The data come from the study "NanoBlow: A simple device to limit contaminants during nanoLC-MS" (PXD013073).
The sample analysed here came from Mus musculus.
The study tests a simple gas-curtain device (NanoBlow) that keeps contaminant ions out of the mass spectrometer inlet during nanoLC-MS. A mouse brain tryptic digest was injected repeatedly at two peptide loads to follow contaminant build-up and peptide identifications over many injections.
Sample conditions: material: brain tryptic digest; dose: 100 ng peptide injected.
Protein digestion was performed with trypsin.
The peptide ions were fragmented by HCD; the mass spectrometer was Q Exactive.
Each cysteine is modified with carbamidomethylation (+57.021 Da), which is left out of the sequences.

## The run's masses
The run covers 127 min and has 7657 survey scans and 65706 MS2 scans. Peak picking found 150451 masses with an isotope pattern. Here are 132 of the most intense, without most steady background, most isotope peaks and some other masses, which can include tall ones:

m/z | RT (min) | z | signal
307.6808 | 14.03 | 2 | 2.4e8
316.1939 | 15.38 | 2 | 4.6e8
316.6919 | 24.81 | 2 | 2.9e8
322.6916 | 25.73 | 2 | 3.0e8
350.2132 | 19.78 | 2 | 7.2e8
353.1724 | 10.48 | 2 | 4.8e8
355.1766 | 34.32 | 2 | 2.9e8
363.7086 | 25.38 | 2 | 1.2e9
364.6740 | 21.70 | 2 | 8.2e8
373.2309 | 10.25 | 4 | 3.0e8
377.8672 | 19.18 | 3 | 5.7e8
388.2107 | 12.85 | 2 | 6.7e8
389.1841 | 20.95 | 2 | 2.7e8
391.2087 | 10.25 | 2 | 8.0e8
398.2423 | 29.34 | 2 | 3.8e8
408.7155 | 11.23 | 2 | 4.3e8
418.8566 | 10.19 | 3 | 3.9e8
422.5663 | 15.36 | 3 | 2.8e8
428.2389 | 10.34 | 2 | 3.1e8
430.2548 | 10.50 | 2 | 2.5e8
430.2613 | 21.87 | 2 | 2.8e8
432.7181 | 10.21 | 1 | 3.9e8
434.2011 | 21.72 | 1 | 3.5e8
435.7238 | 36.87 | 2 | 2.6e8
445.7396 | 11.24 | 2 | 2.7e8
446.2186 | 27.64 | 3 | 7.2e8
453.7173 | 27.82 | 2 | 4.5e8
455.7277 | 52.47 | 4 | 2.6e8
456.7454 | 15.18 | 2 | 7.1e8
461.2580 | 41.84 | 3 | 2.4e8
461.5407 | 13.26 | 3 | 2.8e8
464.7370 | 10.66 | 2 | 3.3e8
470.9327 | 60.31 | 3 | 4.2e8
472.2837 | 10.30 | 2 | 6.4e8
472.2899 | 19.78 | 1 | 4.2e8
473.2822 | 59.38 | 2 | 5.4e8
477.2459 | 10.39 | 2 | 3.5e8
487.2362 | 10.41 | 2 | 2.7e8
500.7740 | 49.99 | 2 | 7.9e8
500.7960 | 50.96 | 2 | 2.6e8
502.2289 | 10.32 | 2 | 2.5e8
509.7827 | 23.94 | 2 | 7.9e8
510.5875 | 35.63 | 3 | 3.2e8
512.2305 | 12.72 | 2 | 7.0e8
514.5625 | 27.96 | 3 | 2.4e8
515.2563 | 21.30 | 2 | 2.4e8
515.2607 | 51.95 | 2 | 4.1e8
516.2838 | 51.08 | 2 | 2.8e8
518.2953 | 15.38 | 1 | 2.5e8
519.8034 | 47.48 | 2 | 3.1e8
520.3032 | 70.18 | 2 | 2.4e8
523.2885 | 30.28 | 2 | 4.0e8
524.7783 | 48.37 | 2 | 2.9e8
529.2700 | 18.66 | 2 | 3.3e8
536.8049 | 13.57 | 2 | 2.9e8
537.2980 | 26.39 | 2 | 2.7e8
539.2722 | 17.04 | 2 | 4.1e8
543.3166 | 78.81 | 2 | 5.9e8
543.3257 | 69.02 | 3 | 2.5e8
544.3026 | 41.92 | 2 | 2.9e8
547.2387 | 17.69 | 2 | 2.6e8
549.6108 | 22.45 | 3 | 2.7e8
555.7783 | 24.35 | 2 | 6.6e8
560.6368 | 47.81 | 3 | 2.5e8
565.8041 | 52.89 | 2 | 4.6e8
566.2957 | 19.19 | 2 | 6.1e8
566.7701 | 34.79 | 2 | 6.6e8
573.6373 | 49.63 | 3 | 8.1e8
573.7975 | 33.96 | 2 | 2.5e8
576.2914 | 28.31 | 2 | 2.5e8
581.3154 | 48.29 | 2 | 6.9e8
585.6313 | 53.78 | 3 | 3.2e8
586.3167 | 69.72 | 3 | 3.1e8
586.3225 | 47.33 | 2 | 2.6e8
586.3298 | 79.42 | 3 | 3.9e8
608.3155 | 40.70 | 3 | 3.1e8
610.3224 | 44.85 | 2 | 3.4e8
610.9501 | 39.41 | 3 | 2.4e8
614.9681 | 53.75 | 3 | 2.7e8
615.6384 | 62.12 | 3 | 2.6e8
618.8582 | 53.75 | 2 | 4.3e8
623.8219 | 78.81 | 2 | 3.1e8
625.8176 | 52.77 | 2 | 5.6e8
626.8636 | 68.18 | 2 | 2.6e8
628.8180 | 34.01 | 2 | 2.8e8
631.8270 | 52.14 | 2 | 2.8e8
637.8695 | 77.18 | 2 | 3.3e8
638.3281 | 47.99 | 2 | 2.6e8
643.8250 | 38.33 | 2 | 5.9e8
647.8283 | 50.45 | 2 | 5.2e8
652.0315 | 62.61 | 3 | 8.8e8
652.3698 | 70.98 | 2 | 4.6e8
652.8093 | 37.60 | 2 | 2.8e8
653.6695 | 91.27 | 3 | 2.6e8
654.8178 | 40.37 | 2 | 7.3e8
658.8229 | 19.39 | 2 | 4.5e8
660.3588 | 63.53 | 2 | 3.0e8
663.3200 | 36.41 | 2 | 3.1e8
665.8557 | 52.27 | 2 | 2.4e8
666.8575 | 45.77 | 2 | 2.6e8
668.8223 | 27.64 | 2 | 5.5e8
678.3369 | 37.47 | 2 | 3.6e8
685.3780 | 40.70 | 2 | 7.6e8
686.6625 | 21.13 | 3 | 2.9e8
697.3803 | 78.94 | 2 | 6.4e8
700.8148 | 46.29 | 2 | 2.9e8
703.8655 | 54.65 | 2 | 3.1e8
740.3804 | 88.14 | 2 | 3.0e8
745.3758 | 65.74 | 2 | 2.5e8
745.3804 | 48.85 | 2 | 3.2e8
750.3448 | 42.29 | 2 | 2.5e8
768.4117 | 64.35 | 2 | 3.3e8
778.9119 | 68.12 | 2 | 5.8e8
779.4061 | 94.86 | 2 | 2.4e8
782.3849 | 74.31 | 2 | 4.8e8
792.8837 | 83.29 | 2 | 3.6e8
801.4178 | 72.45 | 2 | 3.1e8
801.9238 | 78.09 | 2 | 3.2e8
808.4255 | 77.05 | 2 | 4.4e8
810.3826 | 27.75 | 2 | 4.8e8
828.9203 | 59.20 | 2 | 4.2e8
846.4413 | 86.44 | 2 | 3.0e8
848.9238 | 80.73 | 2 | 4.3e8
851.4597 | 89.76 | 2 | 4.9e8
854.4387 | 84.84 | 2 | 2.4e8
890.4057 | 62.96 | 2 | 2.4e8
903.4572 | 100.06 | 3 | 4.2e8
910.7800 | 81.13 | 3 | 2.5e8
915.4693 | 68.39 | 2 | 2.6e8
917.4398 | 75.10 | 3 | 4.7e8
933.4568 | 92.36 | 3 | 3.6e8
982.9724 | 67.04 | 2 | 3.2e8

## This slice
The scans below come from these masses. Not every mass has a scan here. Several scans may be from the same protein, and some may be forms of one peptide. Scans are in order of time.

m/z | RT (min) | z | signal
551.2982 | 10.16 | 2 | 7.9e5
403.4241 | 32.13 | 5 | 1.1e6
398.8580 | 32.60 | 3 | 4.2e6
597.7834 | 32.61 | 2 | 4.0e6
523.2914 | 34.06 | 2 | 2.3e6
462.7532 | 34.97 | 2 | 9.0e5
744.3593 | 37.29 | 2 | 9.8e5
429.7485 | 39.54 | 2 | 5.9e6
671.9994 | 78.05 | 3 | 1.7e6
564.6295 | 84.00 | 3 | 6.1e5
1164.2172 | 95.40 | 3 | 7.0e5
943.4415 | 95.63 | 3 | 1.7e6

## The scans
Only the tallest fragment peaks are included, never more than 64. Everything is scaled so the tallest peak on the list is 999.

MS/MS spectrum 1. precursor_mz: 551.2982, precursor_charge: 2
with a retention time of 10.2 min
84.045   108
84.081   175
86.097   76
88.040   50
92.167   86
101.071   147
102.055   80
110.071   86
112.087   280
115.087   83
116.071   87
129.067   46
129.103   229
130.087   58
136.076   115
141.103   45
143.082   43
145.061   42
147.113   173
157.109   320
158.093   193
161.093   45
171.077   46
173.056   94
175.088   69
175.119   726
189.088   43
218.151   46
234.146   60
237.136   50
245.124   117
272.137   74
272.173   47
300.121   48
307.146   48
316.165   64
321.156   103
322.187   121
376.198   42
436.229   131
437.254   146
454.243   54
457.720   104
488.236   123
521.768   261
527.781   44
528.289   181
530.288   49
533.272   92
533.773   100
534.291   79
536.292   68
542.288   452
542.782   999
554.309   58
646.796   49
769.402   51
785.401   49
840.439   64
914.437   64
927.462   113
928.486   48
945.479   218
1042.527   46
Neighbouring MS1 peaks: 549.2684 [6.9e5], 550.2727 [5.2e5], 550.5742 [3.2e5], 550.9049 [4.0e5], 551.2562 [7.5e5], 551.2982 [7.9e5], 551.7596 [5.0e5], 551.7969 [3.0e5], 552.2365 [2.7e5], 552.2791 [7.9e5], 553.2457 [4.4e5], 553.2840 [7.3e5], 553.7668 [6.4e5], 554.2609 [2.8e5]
ID: RPSNVSQASR
Confidence in the match: very high
Other candidates: none
Assigned peaks: Q-NH3 immonium at 84.045; Q immonium at 101.071; R-NH3 immonium at 112.087; y1-H2O+ at 157.109; y1-NH3+ at 158.093; y1+ at 175.119; b2-NH3+ at 237.136; y2-NH3+ at 245.124; y3-NH3+ at 316.165; b7-H2O++ at 376.198; b5-H2O+ at 536.292; p-H2O++ at 542.288; p-NH3++ at 542.782; b5+ at 554.309; b7+ at 769.402; b8+ at 840.439; b9+ at 927.462; y9+ at 945.479

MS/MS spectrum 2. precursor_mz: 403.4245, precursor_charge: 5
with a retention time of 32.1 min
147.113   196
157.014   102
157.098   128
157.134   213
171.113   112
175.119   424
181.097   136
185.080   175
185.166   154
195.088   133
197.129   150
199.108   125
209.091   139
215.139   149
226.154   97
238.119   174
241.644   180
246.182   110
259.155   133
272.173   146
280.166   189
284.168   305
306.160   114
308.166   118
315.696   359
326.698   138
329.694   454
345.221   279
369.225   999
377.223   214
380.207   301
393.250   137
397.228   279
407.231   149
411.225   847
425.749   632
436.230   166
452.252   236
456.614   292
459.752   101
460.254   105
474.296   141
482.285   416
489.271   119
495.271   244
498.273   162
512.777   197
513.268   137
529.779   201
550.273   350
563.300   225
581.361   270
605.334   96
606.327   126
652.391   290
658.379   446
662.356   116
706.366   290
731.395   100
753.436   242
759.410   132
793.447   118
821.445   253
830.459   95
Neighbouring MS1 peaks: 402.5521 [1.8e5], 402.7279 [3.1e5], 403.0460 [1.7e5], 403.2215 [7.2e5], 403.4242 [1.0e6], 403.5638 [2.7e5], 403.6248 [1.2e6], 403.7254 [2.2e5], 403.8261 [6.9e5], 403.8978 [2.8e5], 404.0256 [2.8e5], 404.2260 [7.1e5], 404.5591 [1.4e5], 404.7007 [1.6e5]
ID: PIRPGHYPASSPTAVHAVR
Confidence in the match: very high
Other candidates: none
Assigned peaks: int AV at 171.113; y1+ at 175.119; int PT-H2O at 181.097; int GH at 195.088; int PT at 199.108; y4++ at 241.644; y8+++ at 284.168; y6++ at 326.698; b6++ at 329.694; y3+ at 345.221; y7++ at 377.223; b7++ at 411.225; y8++ at 425.749; b8++ at 459.752; b8++ 13C at 460.254; y4+ at 482.285; b9++ at 495.271; y10++ at 512.777; b10-H2O++ at 529.779; y6+ at 652.391; b6+ at 658.379; y7+ at 753.436; a7+ at 793.447; b7+ at 821.445

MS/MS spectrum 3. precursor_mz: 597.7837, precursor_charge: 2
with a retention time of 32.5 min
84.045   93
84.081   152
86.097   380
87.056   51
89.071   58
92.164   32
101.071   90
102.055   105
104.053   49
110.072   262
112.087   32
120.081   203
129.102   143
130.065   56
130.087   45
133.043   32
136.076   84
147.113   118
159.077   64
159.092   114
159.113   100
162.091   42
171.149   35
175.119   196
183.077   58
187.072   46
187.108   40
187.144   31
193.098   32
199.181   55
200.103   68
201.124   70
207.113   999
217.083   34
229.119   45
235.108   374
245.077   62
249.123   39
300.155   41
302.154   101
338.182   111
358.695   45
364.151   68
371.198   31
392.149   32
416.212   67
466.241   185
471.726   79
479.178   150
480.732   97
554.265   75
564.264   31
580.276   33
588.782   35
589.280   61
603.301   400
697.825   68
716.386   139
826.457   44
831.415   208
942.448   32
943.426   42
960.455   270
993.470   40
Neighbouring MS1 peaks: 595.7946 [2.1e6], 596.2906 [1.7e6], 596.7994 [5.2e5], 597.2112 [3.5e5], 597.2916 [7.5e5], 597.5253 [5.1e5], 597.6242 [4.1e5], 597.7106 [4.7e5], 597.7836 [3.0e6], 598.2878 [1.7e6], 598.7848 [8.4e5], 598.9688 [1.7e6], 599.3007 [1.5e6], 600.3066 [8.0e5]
ID: SFEDIHQYR
Confidence in the match: very high
Other candidates: none
Assigned peaks: E-H2O immonium at 84.045; L/I immonium at 86.097; Q immonium at 101.071; E immonium at 102.055; H immonium at 110.072; R-NH3 immonium at 112.087; F immonium at 120.081; Y immonium at 136.076; y1+ at 175.119; int DI-CO at 201.124; a2+ at 207.113; int ED-CO at 217.083; int DI at 229.119; b2+ at 235.108; int ED at 245.077; y4++ at 302.154; y2+ at 338.182; y5++ at 358.695; b3+ at 364.151; y6++ at 416.212; y3+ at 466.241; y7-H2O++ at 471.726; b4+ at 479.178; y7++ at 480.732; y8++ at 554.265; p-H2O++ at 588.782; y4+ at 603.301; y5+ at 716.386; y6+ at 831.415; y7-H2O+ at 942.448; y7-NH3+ at 943.426; y7+ at 960.455

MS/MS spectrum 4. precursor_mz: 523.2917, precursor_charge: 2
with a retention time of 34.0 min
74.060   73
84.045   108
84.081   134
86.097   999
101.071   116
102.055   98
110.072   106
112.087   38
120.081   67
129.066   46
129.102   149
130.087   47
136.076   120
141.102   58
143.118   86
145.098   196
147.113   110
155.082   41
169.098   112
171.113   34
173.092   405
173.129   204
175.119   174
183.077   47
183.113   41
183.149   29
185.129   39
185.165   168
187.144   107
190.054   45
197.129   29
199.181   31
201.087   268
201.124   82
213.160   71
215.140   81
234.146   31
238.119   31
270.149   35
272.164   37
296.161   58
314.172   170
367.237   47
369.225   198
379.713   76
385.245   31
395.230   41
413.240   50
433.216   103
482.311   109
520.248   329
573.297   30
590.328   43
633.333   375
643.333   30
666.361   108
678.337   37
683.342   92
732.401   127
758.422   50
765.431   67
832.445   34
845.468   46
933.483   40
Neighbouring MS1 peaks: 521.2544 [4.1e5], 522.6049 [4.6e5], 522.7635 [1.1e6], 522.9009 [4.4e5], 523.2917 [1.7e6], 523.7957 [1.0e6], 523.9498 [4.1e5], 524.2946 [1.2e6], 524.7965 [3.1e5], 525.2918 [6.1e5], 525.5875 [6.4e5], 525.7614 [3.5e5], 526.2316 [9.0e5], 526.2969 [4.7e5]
ID: EALVISGSGGR
Confidence in the match: very high
Other candidates: none
Assigned peaks: E-H2O immonium at 84.045; L/I immonium at 86.097; a1+ at 102.055; R-NH3 immonium at 112.087; a2+ at 173.092; int IS-CO at 173.129; y1+ at 175.119; b2-H2O+ at 183.077; int IS-H2O at 183.113; int AL at 185.129; int LV-CO at 185.165; b2+ at 201.087; int IS at 201.124; int LV at 213.160; b3-H2O+ at 296.161; b3+ at 314.172; a4+ at 385.245; b4-H2O+ at 395.230; b4+ at 413.240; y5+ at 433.216; y6+ at 520.248; y7+ at 633.333; y8+ at 732.401

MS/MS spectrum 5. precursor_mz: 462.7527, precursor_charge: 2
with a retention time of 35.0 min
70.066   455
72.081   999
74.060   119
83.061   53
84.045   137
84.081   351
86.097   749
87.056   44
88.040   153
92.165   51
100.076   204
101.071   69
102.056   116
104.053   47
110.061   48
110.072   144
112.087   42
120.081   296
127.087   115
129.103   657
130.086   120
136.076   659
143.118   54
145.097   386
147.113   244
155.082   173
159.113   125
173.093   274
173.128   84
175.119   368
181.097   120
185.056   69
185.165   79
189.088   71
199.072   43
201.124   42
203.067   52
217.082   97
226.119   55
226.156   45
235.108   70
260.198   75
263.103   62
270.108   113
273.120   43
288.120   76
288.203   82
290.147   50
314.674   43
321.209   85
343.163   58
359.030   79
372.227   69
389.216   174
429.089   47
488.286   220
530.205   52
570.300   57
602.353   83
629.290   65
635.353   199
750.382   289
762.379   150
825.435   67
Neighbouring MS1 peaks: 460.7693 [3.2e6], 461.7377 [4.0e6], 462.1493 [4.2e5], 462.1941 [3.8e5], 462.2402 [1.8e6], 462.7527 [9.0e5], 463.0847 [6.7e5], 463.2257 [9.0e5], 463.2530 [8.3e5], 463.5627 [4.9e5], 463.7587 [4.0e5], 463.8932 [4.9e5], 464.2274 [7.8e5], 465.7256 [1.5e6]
ID: KPYVFDR
Confidence in the match: high
Other candidates: none
Assigned peaks: P immonium at 70.066; V immonium at 72.081; K-NH3 immonium at 84.081; D immonium at 88.040; R-NH3 immonium at 112.087; F immonium at 120.081; Y immonium at 136.076; y1+ at 175.119; b2+ at 226.156; y2-NH3+ at 273.120; y2+ at 290.147; b3+ at 389.216; b4+ at 488.286; b5+ at 635.353; b6+ at 750.382

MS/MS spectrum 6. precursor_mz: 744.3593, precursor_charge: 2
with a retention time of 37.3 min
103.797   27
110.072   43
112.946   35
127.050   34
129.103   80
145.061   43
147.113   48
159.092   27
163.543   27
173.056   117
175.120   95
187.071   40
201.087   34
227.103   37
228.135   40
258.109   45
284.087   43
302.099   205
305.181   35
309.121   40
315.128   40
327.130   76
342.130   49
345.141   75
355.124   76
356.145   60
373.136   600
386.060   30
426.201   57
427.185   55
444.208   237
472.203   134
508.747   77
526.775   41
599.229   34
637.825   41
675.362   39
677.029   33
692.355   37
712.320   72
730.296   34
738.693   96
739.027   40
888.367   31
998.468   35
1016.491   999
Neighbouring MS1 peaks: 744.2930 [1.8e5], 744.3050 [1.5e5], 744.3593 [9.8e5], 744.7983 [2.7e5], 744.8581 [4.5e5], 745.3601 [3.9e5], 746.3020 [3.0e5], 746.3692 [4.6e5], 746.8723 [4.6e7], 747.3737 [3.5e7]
ID: N[+0.9840]GEAVPEDEQISAK
Confidence in the match: very high
Other candidates: none
Assigned peaks: y1-H2O+ at 129.103; a2+ at 145.061; y1+ at 147.113; b2+ at 173.056; int GE at 187.071; int EA at 201.087; int PE at 227.103; int EQ at 258.109; b3-H2O+ at 284.087; b3+ at 302.099; y3+ at 305.181; int PED at 342.130; a4+ at 345.141; b4-H2O+ at 355.124; b4+ at 373.136; a5+ at 444.208; b5+ at 472.203; y9++ at 508.747; int PEDEQ at 599.229; y6+ at 675.362; int PEDEQI at 712.320; y9-H2O+ at 998.468; y9+ at 1016.491

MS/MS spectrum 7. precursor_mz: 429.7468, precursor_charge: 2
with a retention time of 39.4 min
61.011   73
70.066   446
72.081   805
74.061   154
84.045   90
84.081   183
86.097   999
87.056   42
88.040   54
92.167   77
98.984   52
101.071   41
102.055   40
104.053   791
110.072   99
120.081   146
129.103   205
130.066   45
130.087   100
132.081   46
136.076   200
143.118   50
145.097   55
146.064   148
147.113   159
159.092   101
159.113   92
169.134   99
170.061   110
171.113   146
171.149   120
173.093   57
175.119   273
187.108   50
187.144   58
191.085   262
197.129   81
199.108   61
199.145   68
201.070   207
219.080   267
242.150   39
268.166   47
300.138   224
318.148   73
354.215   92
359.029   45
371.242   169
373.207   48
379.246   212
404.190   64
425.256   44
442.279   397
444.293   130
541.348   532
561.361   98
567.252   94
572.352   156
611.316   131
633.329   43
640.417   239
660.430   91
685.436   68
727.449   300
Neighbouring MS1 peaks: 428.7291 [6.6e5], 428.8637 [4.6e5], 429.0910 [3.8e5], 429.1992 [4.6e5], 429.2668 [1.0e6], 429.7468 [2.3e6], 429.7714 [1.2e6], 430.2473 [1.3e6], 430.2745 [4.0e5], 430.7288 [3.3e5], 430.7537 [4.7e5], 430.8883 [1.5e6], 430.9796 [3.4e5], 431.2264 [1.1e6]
ID: MSVVAPVR
Confidence in the match: very high
Other candidates: none
Assigned peaks: P immonium at 70.066; V immonium at 72.081; M immonium at 104.053; int VA-CO at 143.118; int SV-CO at 159.113; int PV-CO at 169.134; int VA at 171.113; int VV-CO at 171.149; y1+ at 175.119; int SV at 187.108; a2+ at 191.085; int PV at 197.129; int VV at 199.145; b2-H2O+ at 201.070; b2+ at 219.080; int VAP at 268.166; b3-H2O+ at 300.138; b3+ at 318.148; y3-NH3+ at 354.215; y3+ at 371.242; y4-NH3+ at 425.256; y4+ at 442.279; y5+ at 541.348; y6+ at 640.417; y7+ at 727.449

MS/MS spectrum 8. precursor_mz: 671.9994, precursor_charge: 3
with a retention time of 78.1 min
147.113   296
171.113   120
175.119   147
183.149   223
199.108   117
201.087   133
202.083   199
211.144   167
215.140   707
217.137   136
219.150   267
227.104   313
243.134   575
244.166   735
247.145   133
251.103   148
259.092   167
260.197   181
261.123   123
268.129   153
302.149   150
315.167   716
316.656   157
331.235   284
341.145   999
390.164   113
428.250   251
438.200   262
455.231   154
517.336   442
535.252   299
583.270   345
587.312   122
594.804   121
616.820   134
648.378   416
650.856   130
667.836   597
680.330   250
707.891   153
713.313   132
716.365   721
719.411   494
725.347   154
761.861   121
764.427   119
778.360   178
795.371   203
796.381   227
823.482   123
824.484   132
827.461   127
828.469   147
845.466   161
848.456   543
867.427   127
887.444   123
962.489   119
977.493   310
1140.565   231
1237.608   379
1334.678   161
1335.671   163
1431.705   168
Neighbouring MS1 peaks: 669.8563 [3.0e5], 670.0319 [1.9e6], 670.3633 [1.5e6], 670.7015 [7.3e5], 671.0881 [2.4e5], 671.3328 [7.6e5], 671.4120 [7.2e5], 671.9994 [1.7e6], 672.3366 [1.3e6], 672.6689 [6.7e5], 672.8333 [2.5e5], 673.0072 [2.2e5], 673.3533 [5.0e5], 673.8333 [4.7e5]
ID: LEPENPPPYEEAMSVALK
Confidence in the match: very high
Other candidates: none
Assigned peaks: y1+ at 147.113; int VA at 171.113; int EP-CO at 199.108; int EA at 201.087; a2+ at 215.140; int EP at 227.104; b2+ at 243.134; int EE at 259.092; y2+ at 260.197; int PY at 261.123; y3+ at 331.235; int PEN at 341.145; int PYE at 390.164; int PENP at 438.200; int PPPY at 455.231; y5+ at 517.336; int PENPP at 535.252; b5+ at 583.270; y6+ at 648.378; y12++ at 667.836; b6+ at 680.330; int PPPYEE at 713.313; y13++ at 716.365; y7+ at 719.411; y8+ at 848.456; y9+ at 977.493; y10+ at 1140.565; y11+ at 1237.608; y12+ at 1334.678; y12+ 13C at 1335.671; y13+ at 1431.705

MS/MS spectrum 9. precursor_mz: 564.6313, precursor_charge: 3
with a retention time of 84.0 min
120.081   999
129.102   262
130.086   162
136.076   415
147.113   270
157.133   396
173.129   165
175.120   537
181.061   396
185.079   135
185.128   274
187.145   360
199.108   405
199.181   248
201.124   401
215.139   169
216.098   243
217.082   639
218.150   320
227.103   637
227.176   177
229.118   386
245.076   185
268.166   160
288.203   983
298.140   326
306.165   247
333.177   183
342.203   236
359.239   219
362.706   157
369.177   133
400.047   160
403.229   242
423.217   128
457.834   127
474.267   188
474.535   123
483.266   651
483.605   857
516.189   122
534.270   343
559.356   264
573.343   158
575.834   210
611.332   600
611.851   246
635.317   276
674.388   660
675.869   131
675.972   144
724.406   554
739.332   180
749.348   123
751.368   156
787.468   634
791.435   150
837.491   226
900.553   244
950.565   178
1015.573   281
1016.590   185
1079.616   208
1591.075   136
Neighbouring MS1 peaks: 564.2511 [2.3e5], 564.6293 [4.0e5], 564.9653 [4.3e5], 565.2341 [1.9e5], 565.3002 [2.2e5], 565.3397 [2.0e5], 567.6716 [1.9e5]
ID: DEPEAAELILHDALR
Confidence in the match: very high
Other candidates: none
Assigned peaks: y1+ at 175.120; a2+ at 217.082; b2+ at 245.076; y2+ at 288.203; int PEA at 298.140; y5++ at 306.165; y3+ at 359.239; y6++ at 362.706; int PEAA at 369.177; y4+ at 474.267; y13+++ at 483.266; y13+++ 13C at 483.605; y10++ at 575.834; y5+ at 611.332; y12++ at 675.869; y6+ at 724.406; y7+ at 837.491; y8+ at 950.565; y9+ at 1079.616

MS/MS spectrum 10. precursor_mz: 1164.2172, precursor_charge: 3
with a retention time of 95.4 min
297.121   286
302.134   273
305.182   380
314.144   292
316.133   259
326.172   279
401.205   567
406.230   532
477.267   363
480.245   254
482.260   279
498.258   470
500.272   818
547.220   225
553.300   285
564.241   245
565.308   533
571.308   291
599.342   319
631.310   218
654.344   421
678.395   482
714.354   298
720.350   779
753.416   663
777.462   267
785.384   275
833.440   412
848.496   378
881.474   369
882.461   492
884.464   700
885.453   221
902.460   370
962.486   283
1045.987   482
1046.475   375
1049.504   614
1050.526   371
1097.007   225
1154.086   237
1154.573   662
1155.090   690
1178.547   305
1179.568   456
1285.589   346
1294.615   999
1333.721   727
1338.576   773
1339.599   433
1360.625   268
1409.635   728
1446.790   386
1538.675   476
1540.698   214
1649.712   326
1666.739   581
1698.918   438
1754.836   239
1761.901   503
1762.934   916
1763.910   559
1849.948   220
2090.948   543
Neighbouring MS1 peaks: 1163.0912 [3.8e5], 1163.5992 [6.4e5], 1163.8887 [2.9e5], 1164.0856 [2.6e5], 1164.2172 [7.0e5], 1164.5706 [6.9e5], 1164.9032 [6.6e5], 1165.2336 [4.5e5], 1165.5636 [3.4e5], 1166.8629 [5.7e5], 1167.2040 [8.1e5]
ID: VTEAVVATMPEGLTPDLVQEACESELNEATGTK as its M+1 isotope
Confidence in the match: high
Other candidates: none
Assigned peaks: int TEA at 302.134; y3+ at 305.182; int PDL at 326.172; b4+ at 401.205; y4+ at 406.230; y5+ at 477.267; b5-H2O+ at 482.260; int PEGLT at 498.258; b5+ at 500.272; int PDLVQ at 553.300; b6+ at 599.342; y7+ at 720.350; b8-H2O+ at 753.416; y8+ at 833.440; b9-H2O+ at 884.464; b9+ at 902.460; y9+ at 962.486; y19++ at 1045.987; y10+ at 1049.504; y11+ at 1178.547; y24-H2O++ at 1285.589; y24++ at 1294.615; y12+ at 1338.576; y13+ at 1409.635; y14+ at 1538.675; y15-NH3+ at 1649.712; y15+ at 1666.739; y19+ at 2090.948

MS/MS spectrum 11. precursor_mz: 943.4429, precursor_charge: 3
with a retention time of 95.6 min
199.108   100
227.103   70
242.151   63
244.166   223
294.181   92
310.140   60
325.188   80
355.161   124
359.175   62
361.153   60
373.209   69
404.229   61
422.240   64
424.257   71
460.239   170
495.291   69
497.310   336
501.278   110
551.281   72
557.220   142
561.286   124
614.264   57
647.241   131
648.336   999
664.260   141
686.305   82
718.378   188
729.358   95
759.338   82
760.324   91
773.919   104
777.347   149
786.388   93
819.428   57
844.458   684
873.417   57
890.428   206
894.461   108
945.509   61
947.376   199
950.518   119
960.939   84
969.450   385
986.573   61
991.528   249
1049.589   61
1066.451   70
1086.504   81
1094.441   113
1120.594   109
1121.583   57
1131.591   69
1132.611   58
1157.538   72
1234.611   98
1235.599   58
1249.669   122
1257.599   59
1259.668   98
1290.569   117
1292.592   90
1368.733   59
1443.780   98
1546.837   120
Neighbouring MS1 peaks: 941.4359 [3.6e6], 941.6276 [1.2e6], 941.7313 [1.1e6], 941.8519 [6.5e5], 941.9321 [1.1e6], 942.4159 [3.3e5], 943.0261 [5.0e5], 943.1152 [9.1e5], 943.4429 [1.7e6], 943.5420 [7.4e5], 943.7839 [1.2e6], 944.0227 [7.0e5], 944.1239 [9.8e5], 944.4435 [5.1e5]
ID: SSEM[+15.9949]NVLIPTEGGDFNEFPVPEQFK as its M+1 isotope
Confidence in the match: high
Other candidates: none
Assigned peaks: int PT at 199.108; int PE at 227.103; y2+ at 294.181; int PEQ at 355.161; int M[+15.9949]NV at 361.153; y3-H2O+ at 404.229; y3+ at 422.240; y4+ at 551.281; int PTEGGD at 557.220; y5+ at 648.336; b6+ at 664.260; b7-H2O+ at 759.338; b7-NH3+ at 760.324; b7+ at 777.347; y7+ at 844.458; b8+ at 890.428; y17-NH3++ at 960.939; y17++ at 969.450; y8+ at 991.528; y10+ at 1234.611

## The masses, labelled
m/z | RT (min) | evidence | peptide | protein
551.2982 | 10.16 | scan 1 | RPSNVSQASR | Scn2a
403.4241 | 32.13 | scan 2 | PIRPGHYPASSPTAVHAVR | Kif5c
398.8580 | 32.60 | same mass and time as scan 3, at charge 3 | SFEDIHQYR | Hras
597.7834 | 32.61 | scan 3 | SFEDIHQYR | Hras
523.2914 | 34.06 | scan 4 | EALVISGSGGR | Nckipsd
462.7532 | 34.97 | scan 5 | KPYVFDR | Kif5c (or a close relative)
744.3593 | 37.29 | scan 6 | N[+0.9840]GEAVPEDEQISAK | Kif5c
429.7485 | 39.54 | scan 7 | MSVVAPVR | Rtn4
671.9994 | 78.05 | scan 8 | LEPENPPPYEEAMSVALK | Rtn4
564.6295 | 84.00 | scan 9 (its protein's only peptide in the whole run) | DEPEAAELILHDALR | Ttc19 (rests on one peptide)
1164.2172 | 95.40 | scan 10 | VTEAVVATMPEGLTPDLVQEACESELNEATGTK as its M+1 isotope | Rtn4
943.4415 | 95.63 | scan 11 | SSEM[+15.9949]NVLIPTEGGDFNEFPVPEQFK as its M+1 isotope | Cap1

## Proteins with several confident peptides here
- Scans 2, 5 and 6: 3 peptides of Kinesin heavy chain isoform 5C (Kif5c, P28738). These scans cover residues 45-51, 372-385 and 924-942 of its 956 residues. 1 of the peptides could also come from a close relative.
- Scans 7, 8 and 10: 3 peptides of Reticulon-4 (Rtn4, Q99P72). These scans cover residues 357-364, 516-548 and 630-647 of its 1162 residues.